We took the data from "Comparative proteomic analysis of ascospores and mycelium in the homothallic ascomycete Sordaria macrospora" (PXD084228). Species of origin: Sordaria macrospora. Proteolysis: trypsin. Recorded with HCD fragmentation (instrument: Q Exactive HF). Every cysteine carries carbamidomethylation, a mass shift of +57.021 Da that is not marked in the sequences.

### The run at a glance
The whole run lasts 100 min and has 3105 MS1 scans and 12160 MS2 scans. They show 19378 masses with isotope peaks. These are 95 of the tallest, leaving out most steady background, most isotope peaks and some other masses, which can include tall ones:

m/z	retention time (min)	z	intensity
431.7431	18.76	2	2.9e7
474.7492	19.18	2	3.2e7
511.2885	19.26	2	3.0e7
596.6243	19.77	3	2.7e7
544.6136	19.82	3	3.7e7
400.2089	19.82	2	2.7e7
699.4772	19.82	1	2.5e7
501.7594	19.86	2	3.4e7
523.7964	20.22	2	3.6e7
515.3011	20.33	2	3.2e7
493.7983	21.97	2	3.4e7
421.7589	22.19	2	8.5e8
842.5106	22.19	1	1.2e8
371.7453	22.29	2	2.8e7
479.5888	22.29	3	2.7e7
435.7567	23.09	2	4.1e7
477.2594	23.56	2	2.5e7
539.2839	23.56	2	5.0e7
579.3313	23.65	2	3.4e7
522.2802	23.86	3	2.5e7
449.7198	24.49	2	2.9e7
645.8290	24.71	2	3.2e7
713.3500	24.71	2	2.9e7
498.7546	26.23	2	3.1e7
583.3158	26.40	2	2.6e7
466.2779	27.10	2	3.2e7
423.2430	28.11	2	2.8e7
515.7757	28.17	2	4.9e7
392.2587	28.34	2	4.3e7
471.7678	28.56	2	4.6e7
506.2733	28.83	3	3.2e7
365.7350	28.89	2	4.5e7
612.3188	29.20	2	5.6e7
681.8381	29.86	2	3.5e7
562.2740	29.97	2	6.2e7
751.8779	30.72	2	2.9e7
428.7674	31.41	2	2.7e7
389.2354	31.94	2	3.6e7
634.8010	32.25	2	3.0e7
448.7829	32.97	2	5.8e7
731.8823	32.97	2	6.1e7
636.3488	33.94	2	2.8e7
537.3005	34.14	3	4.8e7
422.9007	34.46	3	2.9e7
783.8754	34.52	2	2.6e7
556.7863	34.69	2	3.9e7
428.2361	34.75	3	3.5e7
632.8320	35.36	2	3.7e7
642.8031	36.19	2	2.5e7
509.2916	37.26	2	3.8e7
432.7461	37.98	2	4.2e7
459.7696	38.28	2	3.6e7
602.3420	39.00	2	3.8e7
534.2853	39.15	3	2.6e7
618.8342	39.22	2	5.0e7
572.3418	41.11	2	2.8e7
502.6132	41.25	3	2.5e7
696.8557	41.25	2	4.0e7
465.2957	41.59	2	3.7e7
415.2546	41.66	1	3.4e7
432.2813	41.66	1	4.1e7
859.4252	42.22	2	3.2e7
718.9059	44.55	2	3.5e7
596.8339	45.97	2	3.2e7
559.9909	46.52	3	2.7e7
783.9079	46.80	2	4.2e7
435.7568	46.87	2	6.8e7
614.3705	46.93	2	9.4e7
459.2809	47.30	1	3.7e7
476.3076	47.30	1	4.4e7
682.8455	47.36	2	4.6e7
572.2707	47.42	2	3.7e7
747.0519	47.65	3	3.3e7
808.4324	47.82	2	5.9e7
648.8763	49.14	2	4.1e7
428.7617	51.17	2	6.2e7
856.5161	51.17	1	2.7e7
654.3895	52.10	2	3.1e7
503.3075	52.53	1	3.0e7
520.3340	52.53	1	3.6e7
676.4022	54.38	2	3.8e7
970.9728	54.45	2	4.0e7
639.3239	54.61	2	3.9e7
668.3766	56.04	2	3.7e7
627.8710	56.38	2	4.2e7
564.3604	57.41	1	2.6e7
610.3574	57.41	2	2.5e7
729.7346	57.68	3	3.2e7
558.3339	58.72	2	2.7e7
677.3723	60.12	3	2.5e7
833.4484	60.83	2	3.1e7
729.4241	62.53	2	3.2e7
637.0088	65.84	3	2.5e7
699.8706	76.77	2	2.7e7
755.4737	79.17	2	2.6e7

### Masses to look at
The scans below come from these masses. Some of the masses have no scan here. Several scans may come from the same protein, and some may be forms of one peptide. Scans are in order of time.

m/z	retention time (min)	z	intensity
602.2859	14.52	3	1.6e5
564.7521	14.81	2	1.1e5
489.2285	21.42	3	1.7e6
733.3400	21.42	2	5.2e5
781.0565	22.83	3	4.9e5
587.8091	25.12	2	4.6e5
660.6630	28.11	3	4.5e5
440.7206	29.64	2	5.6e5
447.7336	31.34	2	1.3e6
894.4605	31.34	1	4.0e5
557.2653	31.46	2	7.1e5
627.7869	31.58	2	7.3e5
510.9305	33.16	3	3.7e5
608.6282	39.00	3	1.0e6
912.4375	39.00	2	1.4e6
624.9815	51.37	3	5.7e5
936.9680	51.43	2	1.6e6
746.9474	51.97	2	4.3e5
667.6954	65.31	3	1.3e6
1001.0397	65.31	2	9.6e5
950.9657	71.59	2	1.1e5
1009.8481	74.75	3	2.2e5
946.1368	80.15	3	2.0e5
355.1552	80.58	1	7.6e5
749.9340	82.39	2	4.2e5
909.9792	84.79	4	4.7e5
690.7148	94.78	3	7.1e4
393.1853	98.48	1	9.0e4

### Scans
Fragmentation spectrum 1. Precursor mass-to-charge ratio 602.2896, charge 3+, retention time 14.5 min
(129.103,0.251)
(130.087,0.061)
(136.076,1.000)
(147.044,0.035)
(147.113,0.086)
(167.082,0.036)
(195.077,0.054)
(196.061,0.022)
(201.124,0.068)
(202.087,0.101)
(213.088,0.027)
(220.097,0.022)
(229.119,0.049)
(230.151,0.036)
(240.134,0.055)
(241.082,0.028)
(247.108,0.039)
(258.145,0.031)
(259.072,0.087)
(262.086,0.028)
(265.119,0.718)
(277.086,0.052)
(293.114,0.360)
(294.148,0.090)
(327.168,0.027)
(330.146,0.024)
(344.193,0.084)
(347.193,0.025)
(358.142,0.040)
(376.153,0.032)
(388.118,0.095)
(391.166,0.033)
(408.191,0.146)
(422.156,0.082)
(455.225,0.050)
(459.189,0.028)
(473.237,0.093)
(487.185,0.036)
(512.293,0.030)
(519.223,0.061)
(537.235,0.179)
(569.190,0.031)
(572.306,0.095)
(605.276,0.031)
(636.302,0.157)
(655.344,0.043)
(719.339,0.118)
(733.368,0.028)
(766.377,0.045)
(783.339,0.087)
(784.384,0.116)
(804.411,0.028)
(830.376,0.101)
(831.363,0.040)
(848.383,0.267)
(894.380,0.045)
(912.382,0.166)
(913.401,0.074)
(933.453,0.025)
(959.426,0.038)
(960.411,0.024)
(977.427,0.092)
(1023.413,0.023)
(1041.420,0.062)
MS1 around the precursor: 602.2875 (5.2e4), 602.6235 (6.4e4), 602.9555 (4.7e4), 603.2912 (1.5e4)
Marked peaks: {"129.103": "y1-H2O+", "130.087": "y1-NH3+", "147.113": "y1+", "201.124": "a2+", "229.119": "b2+", "258.145": "y2-H2O+", "347.193": "y3+", "605.276": "y5+", "733.368": "y6+", "804.411": "y7+", "933.453": "y8+"}
Interpretation: VEKEEEQEAKEEAEK (confidence 90%)

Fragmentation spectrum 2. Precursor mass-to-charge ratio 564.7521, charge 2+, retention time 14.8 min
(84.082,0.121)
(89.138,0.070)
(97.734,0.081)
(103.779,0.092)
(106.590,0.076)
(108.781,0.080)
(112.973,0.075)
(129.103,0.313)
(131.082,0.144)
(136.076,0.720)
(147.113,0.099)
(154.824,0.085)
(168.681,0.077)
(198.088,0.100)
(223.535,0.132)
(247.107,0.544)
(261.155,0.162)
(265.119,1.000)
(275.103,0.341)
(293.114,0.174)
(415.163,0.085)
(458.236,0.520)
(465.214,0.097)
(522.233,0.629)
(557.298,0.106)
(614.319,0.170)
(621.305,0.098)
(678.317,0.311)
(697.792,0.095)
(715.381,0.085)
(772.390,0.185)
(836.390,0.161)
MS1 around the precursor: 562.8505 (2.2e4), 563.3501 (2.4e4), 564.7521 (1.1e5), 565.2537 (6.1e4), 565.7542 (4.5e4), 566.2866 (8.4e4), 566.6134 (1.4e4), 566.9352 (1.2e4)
Marked peaks: {"84.082": "immonium K-NH3", "129.103": "y1-H2O+", "136.076": "immonium Y", "147.113": "y1+", "261.155": "y3+", "265.119": "a2+", "275.103": "b2-H2O+", "293.114": "b2+", "458.236": "y6-CH4SO+", "465.214": "y5+", "522.233": "y6+", "621.305": "y7+", "678.317": "y8+", "772.390": "y10-CH4SO+", "836.390": "y10+"}
Interpretation: EYGTGVGGM(+15.99)GGK (confidence 99%)

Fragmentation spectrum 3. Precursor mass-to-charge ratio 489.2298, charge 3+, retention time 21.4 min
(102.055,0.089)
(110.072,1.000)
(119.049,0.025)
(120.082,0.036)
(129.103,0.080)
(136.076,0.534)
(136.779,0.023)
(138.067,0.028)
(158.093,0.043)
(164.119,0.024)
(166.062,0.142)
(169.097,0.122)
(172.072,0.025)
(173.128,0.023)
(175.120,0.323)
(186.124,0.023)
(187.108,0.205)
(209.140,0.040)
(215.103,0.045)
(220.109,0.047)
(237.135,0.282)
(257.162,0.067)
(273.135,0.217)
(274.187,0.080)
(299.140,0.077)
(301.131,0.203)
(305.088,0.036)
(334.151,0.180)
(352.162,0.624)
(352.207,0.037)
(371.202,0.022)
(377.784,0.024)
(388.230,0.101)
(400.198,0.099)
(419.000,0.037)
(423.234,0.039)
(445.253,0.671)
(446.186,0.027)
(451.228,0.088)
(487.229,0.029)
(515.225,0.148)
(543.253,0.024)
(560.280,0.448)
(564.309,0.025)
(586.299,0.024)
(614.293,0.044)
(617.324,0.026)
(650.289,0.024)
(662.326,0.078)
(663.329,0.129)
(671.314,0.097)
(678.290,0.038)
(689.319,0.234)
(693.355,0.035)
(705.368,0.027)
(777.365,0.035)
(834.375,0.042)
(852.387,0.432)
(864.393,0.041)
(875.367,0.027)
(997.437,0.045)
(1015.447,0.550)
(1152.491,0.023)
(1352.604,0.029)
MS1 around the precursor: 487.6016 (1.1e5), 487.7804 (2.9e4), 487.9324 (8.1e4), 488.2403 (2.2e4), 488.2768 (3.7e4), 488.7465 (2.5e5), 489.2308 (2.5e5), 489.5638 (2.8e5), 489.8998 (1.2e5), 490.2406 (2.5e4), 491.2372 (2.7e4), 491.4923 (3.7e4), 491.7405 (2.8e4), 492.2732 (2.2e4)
Marked peaks: {"102.055": "immonium E", "110.072": "immonium H", "136.076": "immonium Y", "158.093": "y1-NH3+", "172.072": "int GN", "175.120": "y1+", "187.108": "a2+", "209.140": "int VH-CO", "215.103": "b2+", "237.135": "int VH", "257.162": "y2-NH3+", "273.135": "int HY-CO", "274.187": "y2+", "301.131": "int HY", "352.162": "int DVH", "371.202": "y3-NH3+", "388.230": "y3+", "400.198": "int VHY", "423.234": "a4+", "445.253": "y4+", "451.228": "b4+", "515.225": "int DVHY", "543.253": "y5-NH3+", "560.280": "y5+", "586.299": "a5+", "614.293": "b5+", "671.314": "y6-H2O+", "689.319": "y6+", "777.365": "b6+", "834.375": "y7-H2O+", "852.387": "y7+", "997.437": "y8-H2O+", "1015.447": "y8+", "1152.491": "y9+"}
Interpretation: VDVHYYEDGNVR (confidence 99%)

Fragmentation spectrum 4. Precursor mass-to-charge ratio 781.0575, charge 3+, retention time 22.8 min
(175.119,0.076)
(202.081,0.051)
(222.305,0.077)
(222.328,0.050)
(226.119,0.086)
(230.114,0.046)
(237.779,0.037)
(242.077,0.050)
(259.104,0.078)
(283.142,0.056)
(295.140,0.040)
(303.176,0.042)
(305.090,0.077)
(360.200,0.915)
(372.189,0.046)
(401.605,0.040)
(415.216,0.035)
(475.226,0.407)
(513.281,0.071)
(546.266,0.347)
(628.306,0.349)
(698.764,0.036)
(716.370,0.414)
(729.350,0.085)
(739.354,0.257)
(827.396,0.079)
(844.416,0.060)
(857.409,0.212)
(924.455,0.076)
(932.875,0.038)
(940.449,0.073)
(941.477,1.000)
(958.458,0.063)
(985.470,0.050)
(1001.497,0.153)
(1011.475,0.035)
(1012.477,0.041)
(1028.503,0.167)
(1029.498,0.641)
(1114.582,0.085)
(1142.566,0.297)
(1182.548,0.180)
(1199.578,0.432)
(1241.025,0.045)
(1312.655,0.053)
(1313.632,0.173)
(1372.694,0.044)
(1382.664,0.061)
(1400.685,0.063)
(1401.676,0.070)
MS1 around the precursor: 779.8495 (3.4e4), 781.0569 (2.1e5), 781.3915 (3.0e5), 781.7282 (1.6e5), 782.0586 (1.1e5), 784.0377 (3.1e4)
Marked peaks: {"175.119": "y1+", "202.081": "int NS", "226.119": "int PQ", "230.114": "int TQ", "259.104": "int GNS", "283.142": "int PQG", "303.176": "y2+", "360.200": "y3+", "372.189": "int IGNS", "475.226": "y4+", "513.281": "b4+", "546.266": "y5+", "628.306": "b5+", "716.370": "y7+", "729.350": "b6+", "827.396": "y8-NH3+", "844.416": "y8+", "857.409": "b7+", "924.455": "y9-NH3+", "940.449": "b8-H2O+", "941.477": "y9+", "958.458": "b8+", "1001.497": "a9+", "1011.475": "b9-H2O+", "1012.477": "b9-NH3+", "1028.503": "y10+", "1029.498": "b9+", "1114.582": "a10+", "1142.566": "b10+", "1182.548": "y12-NH3+", "1199.578": "b11+", "1312.655": "y13+", "1313.632": "b12+", "1382.664": "b13-H2O+", "1400.685": "b13+"}
Interpretation: RQEVDTQTAIGNSPQGLAN(+0.98)GQR (confidence 99%)

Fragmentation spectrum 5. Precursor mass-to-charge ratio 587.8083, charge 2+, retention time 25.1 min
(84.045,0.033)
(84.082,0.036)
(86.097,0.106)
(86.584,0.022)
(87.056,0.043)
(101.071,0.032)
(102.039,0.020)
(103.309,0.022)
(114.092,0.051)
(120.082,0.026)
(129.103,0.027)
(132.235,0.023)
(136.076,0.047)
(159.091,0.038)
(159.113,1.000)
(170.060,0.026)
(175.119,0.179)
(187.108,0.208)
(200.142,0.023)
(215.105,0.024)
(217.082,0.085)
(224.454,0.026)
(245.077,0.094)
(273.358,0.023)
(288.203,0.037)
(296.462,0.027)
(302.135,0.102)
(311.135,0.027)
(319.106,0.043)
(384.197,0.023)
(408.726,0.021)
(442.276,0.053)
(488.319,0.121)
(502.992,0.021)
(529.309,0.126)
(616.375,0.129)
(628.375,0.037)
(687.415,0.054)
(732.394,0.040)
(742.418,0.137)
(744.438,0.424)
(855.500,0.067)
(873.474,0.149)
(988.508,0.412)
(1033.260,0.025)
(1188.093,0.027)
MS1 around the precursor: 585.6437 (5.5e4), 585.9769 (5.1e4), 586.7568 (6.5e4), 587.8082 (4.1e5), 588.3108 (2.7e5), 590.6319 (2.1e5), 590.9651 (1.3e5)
Marked peaks: {"84.045": "immonium E-H2O", "86.097": "immonium L/I", "101.071": "immonium Q", "159.113": "a2+", "175.119": "y1+", "187.108": "b2+", "215.105": "int VD", "217.082": "int DE-CO", "245.077": "int DE", "288.203": "y2+", "302.135": "b3+", "488.319": "y4+", "616.375": "y5+", "687.415": "y6+", "744.438": "y7+", "873.474": "y8+", "988.508": "y9+"}
Interpretation: SVDEGAQSILR (confidence 99%)

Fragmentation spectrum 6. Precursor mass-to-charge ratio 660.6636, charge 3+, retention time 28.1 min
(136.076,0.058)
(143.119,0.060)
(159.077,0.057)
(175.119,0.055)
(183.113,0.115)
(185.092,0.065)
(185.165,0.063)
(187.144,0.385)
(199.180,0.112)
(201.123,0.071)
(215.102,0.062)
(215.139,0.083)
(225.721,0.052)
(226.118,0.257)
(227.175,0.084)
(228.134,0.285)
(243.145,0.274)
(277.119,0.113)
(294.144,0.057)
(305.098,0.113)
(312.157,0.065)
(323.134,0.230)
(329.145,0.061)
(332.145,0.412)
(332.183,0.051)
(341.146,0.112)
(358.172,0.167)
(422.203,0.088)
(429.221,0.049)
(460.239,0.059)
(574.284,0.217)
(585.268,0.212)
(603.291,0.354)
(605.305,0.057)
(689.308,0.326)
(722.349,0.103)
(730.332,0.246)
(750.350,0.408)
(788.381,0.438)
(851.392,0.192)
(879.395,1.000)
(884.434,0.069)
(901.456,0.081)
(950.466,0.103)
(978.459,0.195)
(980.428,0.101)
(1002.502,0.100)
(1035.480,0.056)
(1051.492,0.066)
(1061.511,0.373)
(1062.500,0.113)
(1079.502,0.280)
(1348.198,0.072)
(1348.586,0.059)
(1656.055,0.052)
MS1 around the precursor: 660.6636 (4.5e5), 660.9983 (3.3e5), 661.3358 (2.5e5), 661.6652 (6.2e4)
Marked peaks: {"159.077": "int TG", "183.113": "int VT-H2O", "185.092": "int PS", "187.144": "int TL-CO", "201.123": "int VT", "215.102": "int VD", "215.139": "int TL", "243.145": "int NK", "277.119": "int FE", "329.145": "int VDN", "332.145": "y3+", "358.172": "int DNK", "429.221": "b4+", "460.239": "y4+", "574.284": "y5+", "585.268": "b6-H2O+", "603.291": "b6+", "689.308": "y6+", "750.350": "b7+", "788.381": "y7+", "879.395": "b8+", "884.434": "y8-NH3+", "901.456": "y8+", "950.466": "a9+", "978.459": "b9+", "1002.502": "y9+", "1061.511": "b10-H2O+", "1062.500": "b10-NH3+", "1079.502": "b10+"}
Interpretation: RTGNSSFEVTLVDNKPSE (confidence 99%)

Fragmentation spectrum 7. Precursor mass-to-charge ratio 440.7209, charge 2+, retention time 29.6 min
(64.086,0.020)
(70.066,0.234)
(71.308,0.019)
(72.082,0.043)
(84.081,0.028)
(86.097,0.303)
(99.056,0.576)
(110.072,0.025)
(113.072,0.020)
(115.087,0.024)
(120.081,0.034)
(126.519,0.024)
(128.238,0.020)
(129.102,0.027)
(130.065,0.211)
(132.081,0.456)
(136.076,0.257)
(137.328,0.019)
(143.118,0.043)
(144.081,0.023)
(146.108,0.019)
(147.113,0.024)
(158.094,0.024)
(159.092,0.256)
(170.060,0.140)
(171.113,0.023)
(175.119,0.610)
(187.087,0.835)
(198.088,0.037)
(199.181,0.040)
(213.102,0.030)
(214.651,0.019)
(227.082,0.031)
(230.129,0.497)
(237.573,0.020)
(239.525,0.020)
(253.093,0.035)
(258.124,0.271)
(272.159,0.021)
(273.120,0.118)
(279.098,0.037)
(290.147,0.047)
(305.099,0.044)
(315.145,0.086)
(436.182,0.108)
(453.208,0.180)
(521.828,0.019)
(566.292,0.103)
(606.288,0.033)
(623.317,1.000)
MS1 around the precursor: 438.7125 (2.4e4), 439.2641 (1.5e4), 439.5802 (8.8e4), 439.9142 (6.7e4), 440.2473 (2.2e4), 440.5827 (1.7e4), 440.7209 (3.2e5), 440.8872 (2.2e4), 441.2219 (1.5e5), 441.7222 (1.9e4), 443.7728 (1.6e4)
Marked peaks: {"86.097": "immonium L/I", "136.076": "immonium Y", "143.118": "int GL-CO", "158.094": "y1-NH3+", "159.092": "immonium W", "171.113": "int GL", "175.119": "y1+", "230.129": "a2+", "258.124": "b2+", "273.120": "y2-NH3+", "279.098": "int YD", "290.147": "y2+", "315.145": "b3+", "436.182": "y3-NH3+", "453.208": "y3+", "566.292": "y4+", "606.288": "y5-NH3+", "623.317": "y5+"}
Interpretation: AWGLYDR (confidence 99%)

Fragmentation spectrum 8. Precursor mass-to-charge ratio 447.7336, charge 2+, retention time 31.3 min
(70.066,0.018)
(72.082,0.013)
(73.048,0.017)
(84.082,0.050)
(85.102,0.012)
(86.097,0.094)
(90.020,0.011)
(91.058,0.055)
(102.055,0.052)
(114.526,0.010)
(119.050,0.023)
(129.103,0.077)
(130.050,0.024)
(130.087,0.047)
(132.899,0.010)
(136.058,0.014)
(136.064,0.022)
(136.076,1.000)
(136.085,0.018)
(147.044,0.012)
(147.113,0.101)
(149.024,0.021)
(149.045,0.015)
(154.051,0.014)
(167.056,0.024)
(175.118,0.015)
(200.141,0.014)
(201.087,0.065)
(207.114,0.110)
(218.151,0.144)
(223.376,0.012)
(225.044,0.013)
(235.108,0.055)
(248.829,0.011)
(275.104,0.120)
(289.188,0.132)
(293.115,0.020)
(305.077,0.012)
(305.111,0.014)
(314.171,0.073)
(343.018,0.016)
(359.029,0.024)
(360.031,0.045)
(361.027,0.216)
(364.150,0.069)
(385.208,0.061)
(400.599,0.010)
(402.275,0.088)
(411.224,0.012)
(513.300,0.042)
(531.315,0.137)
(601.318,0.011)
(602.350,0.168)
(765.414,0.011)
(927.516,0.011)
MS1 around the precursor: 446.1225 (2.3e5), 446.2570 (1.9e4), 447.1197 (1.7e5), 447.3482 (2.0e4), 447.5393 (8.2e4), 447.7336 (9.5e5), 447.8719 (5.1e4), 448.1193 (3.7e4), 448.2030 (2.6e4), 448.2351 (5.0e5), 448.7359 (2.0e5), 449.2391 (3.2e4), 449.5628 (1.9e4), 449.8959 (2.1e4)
Marked peaks: {"84.082": "immonium K-NH3", "86.097": "immonium L/I", "102.055": "a1+", "129.103": "y1-H2O+", "130.050": "b1+", "130.087": "y1-NH3+", "136.076": "immonium Y", "147.113": "y1+", "200.141": "y2-H2O+", "201.087": "int AE", "207.114": "int YA-CO", "218.151": "y2+", "235.108": "int YA", "275.104": "b2-H2O+", "289.188": "y3+", "293.115": "b2+", "314.171": "int AEI", "364.150": "b3+", "385.208": "int AEIA", "402.275": "y4+", "513.300": "y5-H2O+", "531.315": "y5+", "602.350": "y6+", "765.414": "y7+"}
Interpretation: (+42.01)-SYAEIAAK (confidence 99%)

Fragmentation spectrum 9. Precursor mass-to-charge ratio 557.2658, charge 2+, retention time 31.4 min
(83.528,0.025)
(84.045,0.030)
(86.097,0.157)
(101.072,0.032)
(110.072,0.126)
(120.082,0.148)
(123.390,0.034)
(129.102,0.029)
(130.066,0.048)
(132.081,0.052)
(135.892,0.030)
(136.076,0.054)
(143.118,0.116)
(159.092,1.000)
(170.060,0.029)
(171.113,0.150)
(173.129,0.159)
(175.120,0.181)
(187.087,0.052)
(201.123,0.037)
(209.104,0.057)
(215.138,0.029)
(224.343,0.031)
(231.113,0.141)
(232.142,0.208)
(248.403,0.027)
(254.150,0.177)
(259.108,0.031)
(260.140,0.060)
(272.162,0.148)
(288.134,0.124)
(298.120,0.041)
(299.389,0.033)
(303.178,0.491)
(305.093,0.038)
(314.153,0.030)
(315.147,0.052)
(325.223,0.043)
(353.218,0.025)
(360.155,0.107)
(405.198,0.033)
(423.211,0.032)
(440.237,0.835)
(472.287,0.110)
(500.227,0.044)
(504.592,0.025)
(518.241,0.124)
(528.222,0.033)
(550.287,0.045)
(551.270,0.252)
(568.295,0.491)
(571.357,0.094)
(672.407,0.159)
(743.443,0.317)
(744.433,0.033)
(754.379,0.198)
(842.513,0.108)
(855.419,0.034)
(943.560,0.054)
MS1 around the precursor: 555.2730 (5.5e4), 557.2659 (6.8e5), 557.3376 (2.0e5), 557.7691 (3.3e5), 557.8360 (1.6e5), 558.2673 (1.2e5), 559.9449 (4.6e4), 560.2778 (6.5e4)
Marked peaks: {"84.045": "a1+", "101.072": "immonium Q", "110.072": "immonium H", "120.082": "immonium F", "159.092": "immonium W", "175.120": "y1+", "209.104": "int HA", "231.113": "a2+", "232.142": "y2+", "259.108": "b2+", "260.140": "int TW-CO", "288.134": "int TW", "303.178": "y3+", "315.147": "int WQ", "360.155": "b3+", "423.211": "y4-NH3+", "440.237": "y4+", "528.222": "b4-H2O+", "551.270": "y5-NH3+", "568.295": "y5+", "754.379": "y6+", "855.419": "y7+"}
Interpretation: (-17.03)-QFTWQHAGR (confidence 99%)

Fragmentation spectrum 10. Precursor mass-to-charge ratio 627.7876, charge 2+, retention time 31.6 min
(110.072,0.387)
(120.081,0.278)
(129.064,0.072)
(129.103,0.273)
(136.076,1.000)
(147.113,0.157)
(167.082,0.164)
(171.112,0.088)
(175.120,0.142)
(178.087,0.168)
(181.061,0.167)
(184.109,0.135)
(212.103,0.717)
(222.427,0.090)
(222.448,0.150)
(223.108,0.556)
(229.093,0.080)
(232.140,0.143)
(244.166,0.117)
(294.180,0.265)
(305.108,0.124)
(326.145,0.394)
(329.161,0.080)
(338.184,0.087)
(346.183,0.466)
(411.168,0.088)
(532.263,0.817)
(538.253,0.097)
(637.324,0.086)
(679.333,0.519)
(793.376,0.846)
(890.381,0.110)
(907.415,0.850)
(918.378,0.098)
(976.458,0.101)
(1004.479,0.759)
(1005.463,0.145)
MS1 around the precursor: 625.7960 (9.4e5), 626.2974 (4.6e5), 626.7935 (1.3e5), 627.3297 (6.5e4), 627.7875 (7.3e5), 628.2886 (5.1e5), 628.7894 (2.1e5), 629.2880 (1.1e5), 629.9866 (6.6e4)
Marked peaks: {"120.081": "immonium F", "136.076": "immonium Y", "175.120": "y1+", "184.109": "int PN-CO", "212.103": "int PN", "223.108": "a2+", "229.093": "int NN", "232.140": "y2+", "326.145": "int PNN", "329.161": "y3-NH3+", "346.183": "y3+", "532.263": "y4+", "679.333": "y5+", "793.376": "y6+", "890.381": "y7-NH3+", "907.415": "y7+", "1004.479": "y8+"}
Interpretation: YSPNNFWNGR (confidence 99%)

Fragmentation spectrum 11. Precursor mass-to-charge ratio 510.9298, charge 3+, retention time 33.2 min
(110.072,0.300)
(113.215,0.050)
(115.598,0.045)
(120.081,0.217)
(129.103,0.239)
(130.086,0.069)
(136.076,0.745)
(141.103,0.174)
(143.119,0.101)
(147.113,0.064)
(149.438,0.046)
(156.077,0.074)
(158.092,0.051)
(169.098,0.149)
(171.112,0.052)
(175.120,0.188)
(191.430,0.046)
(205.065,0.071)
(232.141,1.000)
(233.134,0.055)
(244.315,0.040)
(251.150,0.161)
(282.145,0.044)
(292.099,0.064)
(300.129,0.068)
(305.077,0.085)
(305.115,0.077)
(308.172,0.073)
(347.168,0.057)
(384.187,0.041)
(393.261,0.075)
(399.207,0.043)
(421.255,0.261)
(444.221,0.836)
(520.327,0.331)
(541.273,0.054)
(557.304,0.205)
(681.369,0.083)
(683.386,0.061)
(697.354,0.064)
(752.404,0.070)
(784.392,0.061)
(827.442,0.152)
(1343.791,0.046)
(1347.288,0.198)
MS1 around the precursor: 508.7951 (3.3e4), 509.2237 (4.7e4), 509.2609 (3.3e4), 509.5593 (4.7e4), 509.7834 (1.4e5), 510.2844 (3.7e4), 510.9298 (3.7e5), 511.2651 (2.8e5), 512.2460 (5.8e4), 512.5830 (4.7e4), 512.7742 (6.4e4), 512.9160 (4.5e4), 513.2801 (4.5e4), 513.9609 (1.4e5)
Marked peaks: nothing assigned
Interpretation: unidentified

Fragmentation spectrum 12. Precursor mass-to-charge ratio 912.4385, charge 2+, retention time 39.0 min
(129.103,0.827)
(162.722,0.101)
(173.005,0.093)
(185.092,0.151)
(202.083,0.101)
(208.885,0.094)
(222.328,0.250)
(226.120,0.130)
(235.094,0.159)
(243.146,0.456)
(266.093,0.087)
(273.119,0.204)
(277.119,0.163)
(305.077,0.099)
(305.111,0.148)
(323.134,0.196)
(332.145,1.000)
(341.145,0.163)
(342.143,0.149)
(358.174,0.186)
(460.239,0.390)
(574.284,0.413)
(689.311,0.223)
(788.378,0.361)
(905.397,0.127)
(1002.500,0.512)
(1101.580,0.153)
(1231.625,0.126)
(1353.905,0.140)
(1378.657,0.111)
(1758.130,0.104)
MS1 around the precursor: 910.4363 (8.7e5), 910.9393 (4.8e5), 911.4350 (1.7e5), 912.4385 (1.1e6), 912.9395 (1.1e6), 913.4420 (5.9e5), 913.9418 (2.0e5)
Relative to scan 6, this peptide measures about 156.11 Da lighter. Shared peaks include scan 6's y3+, y4+, y5+, y6+, y7+ and y9+. Shifted by that mass: that scan's b4+ to 273.119 (b3+ here).
Marked peaks: {"185.092": "int PS", "202.083": "int NS", "235.094": "y2+", "243.146": "int NK", "273.119": "b3+", "277.119": "int FE", "332.145": "y3+", "342.143": "b4-H2O+", "358.174": "int DNK", "460.239": "y4+", "574.284": "y5+", "689.311": "y6+", "788.378": "y7+", "905.397": "b9-H2O+", "1002.500": "y9+", "1101.580": "y10+"}
Interpretation: TGNSSFEVTLVDNKPSE (confidence 99%)

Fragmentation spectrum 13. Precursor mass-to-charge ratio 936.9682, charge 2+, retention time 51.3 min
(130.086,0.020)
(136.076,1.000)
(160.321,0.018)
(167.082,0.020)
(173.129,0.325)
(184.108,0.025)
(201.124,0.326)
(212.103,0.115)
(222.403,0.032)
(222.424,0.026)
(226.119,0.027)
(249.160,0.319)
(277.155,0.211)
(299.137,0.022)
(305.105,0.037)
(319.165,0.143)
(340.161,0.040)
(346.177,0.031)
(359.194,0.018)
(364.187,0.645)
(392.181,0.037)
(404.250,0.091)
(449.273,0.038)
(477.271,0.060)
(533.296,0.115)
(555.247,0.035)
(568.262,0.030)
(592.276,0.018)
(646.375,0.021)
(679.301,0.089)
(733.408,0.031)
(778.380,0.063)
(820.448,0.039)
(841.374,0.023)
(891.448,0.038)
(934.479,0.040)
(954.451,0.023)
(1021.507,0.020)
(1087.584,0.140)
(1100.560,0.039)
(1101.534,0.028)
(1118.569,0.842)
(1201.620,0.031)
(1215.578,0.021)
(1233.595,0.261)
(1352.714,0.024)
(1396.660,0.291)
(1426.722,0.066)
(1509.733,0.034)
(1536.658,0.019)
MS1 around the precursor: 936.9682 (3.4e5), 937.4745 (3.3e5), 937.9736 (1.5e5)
Marked peaks: {"130.086": "y1-NH3+", "136.076": "immonium Y", "173.129": "a2+", "201.124": "b2+", "249.160": "int LY-CO", "277.155": "int LY", "299.137": "int PSN", "346.177": "b3-H2O+", "364.187": "b3+", "392.181": "int IYD", "404.250": "y4+", "449.273": "a4+", "477.271": "b4+", "533.296": "y5+", "555.247": "int YIYD", "646.375": "y6+", "733.408": "y7+", "820.448": "y8+", "934.479": "y9+", "1021.507": "y10+", "1100.560": "y11-H2O+", "1101.534": "y11-NH3+", "1118.569": "y11+", "1215.578": "y12-H2O+", "1233.595": "y12+", "1396.660": "y13+", "1509.733": "y14+"}
Interpretation: SLYIYDPSNSSIEGSIK (confidence 99%)

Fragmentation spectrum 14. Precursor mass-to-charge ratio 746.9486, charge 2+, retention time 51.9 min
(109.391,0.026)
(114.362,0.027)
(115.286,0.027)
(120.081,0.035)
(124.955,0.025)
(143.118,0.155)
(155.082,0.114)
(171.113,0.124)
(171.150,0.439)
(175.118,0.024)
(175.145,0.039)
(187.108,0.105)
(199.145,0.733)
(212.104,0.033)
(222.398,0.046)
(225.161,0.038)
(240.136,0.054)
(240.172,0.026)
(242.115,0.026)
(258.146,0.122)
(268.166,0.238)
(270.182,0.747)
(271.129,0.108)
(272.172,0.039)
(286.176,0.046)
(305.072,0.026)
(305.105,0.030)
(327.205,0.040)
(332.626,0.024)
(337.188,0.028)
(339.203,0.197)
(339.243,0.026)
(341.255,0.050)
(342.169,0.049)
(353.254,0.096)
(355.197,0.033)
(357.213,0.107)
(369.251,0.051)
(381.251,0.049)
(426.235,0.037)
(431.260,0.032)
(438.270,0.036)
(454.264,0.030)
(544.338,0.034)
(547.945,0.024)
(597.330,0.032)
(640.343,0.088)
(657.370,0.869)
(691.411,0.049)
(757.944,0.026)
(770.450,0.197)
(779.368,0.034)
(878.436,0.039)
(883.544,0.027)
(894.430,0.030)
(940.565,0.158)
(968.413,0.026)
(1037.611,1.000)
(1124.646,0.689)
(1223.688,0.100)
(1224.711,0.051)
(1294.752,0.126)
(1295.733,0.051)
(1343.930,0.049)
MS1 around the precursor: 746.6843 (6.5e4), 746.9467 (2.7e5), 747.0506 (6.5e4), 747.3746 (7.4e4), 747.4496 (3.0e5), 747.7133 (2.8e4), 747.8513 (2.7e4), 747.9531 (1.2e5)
Marked peaks: {"143.118": "int VA-CO", "155.082": "int PG", "171.113": "int VA", "171.150": "a2+", "175.118": "y1+", "187.108": "int VS", "199.145": "b2+", "240.136": "int AVS-H2O", "242.115": "int SPG", "258.146": "int AVS", "268.166": "int PGL", "270.182": "b3+", "341.255": "a4+", "355.197": "int AVSP", "357.213": "int VAVS", "369.251": "b4+", "381.251": "int PGLI", "426.235": "int PGTGI", "438.270": "b5-H2O+", "640.343": "y7-NH3+", "657.370": "y7+", "770.450": "y8+", "883.544": "y9+", "940.565": "y10+", "1037.611": "y11+", "1124.646": "y12+", "1294.752": "y14+"}
Interpretation: VVAVSPGLIPGTGIGR (confidence 99%)

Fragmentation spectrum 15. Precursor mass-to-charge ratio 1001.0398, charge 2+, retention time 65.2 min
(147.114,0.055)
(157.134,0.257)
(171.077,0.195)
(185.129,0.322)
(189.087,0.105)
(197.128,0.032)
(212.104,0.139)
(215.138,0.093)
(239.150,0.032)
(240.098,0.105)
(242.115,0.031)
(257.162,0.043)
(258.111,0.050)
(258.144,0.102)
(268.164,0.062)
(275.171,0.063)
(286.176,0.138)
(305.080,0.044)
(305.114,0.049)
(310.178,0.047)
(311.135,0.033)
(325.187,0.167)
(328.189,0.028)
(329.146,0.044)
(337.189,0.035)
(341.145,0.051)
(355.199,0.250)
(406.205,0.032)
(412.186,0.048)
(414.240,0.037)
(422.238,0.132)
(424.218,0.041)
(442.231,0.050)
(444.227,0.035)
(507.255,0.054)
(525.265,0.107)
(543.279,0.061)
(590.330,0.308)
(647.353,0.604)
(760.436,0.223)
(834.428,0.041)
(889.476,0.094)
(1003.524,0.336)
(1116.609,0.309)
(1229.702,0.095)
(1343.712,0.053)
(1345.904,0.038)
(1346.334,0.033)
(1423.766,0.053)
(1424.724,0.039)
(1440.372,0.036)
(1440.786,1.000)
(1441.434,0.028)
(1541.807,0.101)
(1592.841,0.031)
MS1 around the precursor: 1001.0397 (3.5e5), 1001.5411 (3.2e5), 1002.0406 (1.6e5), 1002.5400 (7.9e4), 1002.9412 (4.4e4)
Marked peaks: {"147.114": "y1+", "157.134": "a2+", "171.077": "int TS-H2O", "185.129": "b2+", "189.087": "int TS", "197.128": "int LT-H2O", "212.104": "int PN", "215.138": "int LT", "257.162": "y2-H2O+", "258.144": "y2-NH3+", "268.164": "b3-H2O+", "275.171": "y2+", "286.176": "b3+", "325.187": "int PNL", "355.199": "b4-H2O+", "422.238": "y3+", "442.231": "b5-H2O+", "444.227": "int PAFQ", "543.279": "b6-H2O+", "590.330": "y5+", "647.353": "y6+", "760.436": "y7+", "889.476": "y8+", "1003.524": "y9+", "1116.609": "y10+", "1229.702": "y11+", "1343.712": "y12+", "1423.766": "y13-NH3+", "1440.786": "y13+", "1541.807": "y14+"}
Interpretation: ALTSSTPNLLNELGPAFQK (confidence 99%)

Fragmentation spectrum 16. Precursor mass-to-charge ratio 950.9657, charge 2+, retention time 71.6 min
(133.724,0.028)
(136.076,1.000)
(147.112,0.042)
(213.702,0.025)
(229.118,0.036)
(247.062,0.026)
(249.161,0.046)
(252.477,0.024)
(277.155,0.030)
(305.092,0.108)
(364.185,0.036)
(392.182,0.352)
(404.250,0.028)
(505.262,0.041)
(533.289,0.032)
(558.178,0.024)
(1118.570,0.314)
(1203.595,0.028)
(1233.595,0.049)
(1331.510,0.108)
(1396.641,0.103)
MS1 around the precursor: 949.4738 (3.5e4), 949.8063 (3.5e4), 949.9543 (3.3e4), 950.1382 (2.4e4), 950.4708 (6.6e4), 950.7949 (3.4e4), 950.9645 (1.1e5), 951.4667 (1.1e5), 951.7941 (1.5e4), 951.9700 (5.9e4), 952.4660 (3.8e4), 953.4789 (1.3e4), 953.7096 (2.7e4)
Compared with scan 13, this peptide measures about 27.99 Da heavier. The peaks in common include that scan's y4+, y5+, y11+, y12+ and y13+. Shifted by that mass: that scan's b2+ to 229.118, b3+ to 392.182, b4+ to 505.262.
Marked peaks: {"136.076": "immonium Y", "147.112": "y1+", "229.118": "b2+", "249.161": "int LY-CO", "277.155": "int LY", "364.185": "a3+", "392.182": "b3+", "404.250": "y4+", "505.262": "b4+", "533.289": "y5+", "1118.570": "y11+", "1233.595": "y12+", "1396.641": "y13+"}
Interpretation: (+27.99)-SLYIYDPSNSSIEGSIK (confidence 80%); else S(+27.99)LYIYDPSNSSIEGSIK (confidence 5%)
Too few site-determining ions to place the modification firmly.

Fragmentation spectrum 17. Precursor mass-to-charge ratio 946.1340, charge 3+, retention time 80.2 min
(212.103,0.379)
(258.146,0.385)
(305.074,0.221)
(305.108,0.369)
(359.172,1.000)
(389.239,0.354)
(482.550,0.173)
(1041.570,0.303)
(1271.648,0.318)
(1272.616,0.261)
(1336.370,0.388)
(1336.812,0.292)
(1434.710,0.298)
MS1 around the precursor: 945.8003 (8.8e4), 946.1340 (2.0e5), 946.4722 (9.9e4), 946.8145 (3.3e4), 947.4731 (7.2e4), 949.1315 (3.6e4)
Marked peaks: {"258.146": "y2-H2O+", "359.172": "int PNF", "389.239": "y3+", "1041.570": "y8+", "1271.648": "y10+", "1434.710": "y11+"}
Interpretation: GIPNFLSPGSVN(+0.98)M(+15.99)AYTEYQTFILEK (confidence 25%); else GIPN(+0.98)FLSPGSVNM(+15.99)AYTEYQTFILEK (confidence 25%); else GIPNFLSPGSVNM(+15.99)AYTEYQTFILEK selected as M+1 (confidence 15%)
Deamidation and a 13C precursor both add about 1 Da.

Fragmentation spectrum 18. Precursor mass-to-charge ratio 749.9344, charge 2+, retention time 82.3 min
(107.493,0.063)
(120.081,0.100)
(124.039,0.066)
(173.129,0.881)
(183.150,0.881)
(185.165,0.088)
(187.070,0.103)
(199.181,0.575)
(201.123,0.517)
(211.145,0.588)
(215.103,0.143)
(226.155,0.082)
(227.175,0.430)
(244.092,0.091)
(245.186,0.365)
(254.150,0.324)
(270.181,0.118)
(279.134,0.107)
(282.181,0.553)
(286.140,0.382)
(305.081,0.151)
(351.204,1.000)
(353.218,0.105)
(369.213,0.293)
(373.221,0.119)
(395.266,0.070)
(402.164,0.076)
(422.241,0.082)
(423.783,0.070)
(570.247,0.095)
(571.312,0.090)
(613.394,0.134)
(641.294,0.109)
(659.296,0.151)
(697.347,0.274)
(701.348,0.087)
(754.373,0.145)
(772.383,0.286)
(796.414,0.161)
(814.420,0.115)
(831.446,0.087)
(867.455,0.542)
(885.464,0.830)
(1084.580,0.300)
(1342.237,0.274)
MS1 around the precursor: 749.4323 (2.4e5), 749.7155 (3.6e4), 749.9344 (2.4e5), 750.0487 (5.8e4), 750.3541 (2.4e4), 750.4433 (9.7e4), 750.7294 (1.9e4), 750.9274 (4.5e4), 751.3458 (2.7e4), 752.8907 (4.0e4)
Marked peaks: {"199.181": "a2+", "227.175": "b2+", "244.092": "int GGE", "245.186": "y2+", "282.181": "int APL", "353.218": "int APLA", "369.213": "int PLAS", "571.312": "b6+", "613.394": "y6+", "697.347": "b8-H2O+", "796.414": "b9-H2O+", "814.420": "b9+", "867.455": "b10-H2O+", "885.464": "b10+"}
Interpretation: ILTGGEGSVAPLASLL selected as M+1 (confidence 90%)

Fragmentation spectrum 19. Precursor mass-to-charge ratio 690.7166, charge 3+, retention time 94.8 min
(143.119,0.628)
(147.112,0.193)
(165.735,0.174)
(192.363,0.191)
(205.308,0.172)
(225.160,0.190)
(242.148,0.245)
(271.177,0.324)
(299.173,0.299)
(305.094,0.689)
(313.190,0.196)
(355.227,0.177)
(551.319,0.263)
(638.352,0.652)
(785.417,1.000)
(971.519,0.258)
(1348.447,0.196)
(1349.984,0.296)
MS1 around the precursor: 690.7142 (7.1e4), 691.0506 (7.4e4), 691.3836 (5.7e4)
Marked peaks: {"147.112": "y1+", "242.148": "int AGI", "271.177": "a4+", "299.173": "b4+", "313.190": "int AAVA", "551.319": "y5+", "638.352": "y6+", "785.417": "y7+", "971.519": "y9+"}
Interpretation: GAGILAAVAVFESVFSGYLAK (confidence 90%)

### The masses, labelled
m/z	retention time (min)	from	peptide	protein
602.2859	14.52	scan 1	VEKEEEQEAKEEAEK	Mitochondrial outer membrane protein OM14 C-terminal domain-containing protein (A0A8S8ZIN9)
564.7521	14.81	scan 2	EYGTGVGGM(+15.99)GGK	Manganese/iron superoxide dismutase C-terminal domain-containing protein (A0A8S9A610)
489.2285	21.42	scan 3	VDVHYYEDGNVR	F-actin-capping protein subunit alpha (A0A8S8ZZZ7)
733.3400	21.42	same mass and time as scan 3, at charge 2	VDVHYYEDGNVR	F-actin-capping protein subunit alpha (A0A8S8ZZZ7)
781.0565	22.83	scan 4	RQEVDTQTAIGNSPQGLAN(+0.98)GQR	Manganese/iron superoxide dismutase C-terminal domain-containing protein (A0A8S9A610)
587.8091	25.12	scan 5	SVDEGAQSILR	Uncharacterized protein (A0A8S9A0D6)
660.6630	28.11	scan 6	RTGNSSFEVTLVDNKPSE	app
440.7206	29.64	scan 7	AWGLYDR	Mitochondrial outer membrane protein OM14 C-terminal domain-containing protein (A0A8S8ZIN9)
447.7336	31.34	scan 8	(+42.01)-SYAEIAAK	Mitochondrial outer membrane protein OM14 C-terminal domain-containing protein (A0A8S8ZIN9)
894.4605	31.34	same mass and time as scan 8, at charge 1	(+42.01)-SYAEIAAK	Mitochondrial outer membrane protein OM14 C-terminal domain-containing protein (A0A8S8ZIN9)
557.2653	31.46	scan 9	(-17.03)-QFTWQHAGR	Mitochondrial outer membrane protein OM14 C-terminal domain-containing protein (A0A8S8ZIN9)
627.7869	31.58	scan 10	YSPNNFWNGR	F-actin-capping protein subunit alpha (A0A8S8ZZZ7)
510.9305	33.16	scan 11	unlabelled	-
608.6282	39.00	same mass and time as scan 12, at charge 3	TGNSSFEVTLVDNKPSE	app
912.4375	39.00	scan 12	TGNSSFEVTLVDNKPSE	app
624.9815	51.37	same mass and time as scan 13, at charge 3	SLYIYDPSNSSIEGSIK	F-actin-capping protein subunit alpha (A0A8S8ZZZ7)
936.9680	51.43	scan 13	SLYIYDPSNSSIEGSIK	F-actin-capping protein subunit alpha (A0A8S8ZZZ7)
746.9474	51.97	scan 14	VVAVSPGLIPGTGIGR	Uncharacterized protein (A0A8S9A0D6)
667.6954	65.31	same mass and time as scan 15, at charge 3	ALTSSTPNLLNELGPAFQK	F-actin-capping protein subunit alpha (A0A8S8ZZZ7)
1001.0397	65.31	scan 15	ALTSSTPNLLNELGPAFQK	F-actin-capping protein subunit alpha (A0A8S8ZZZ7)
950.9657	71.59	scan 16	(+27.99)-SLYIYDPSNSSIEGSIK (site uncertain)	F-actin-capping protein subunit alpha (A0A8S8ZZZ7)
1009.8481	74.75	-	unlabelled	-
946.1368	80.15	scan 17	GIPNFLSPGSVN(+0.98)M(+15.99)AYTEYQTFILEK (only a guess)	Manganese/iron superoxide dismutase C-terminal domain-containing protein (A0A8S9A610), if the peptide is right
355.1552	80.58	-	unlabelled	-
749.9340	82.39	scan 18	ILTGGEGSVAPLASLL selected as M+1	Manganese/iron superoxide dismutase C-terminal domain-containing protein (A0A8S9A610)
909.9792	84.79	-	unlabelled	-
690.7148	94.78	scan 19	GAGILAAVAVFESVFSGYLAK	Mitochondrial outer membrane protein OM14 C-terminal domain-containing protein (A0A8S8ZIN9)
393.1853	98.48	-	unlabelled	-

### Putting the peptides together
- Scans 1, 7, 8, 9 and 19: 5 peptides of Mitochondrial outer membrane protein OM14 C-terminal domain-containing protein (SMACR_05635, A0A8S8ZIN9). These scans cover residues 2-9, 68-82, 143-149 and 151-180 of its 187 residues.
- Scans 2, 4 and 18: 3 peptides of Manganese/iron superoxide dismutase C-terminal domain-containing protein (SMACR_00334, A0A8S9A610). These scans cover residues 207-228, 268-279 and 305-320 of its 320 residues. Scan 17 may belong here too.
- Scans 3, 10, 13, 15 and 16: 4 peptides of F-actin-capping protein subunit alpha (SMACR_06334, A0A8S8ZZZ7). These scans cover residues 29-47, 152-161 and 164-192 of its 273 residues.
- Scans 5 and 14: 2 peptides of Uncharacterized protein (SMACR_03255, A0A8S9A0D6). These scans cover residues 219-234 and 249-259 of its 315 residues.
- Scans 6 and 12: 2 peptides of APP protein (app, Q50JB7). These scans cover residues 191-208 of its 208 residues.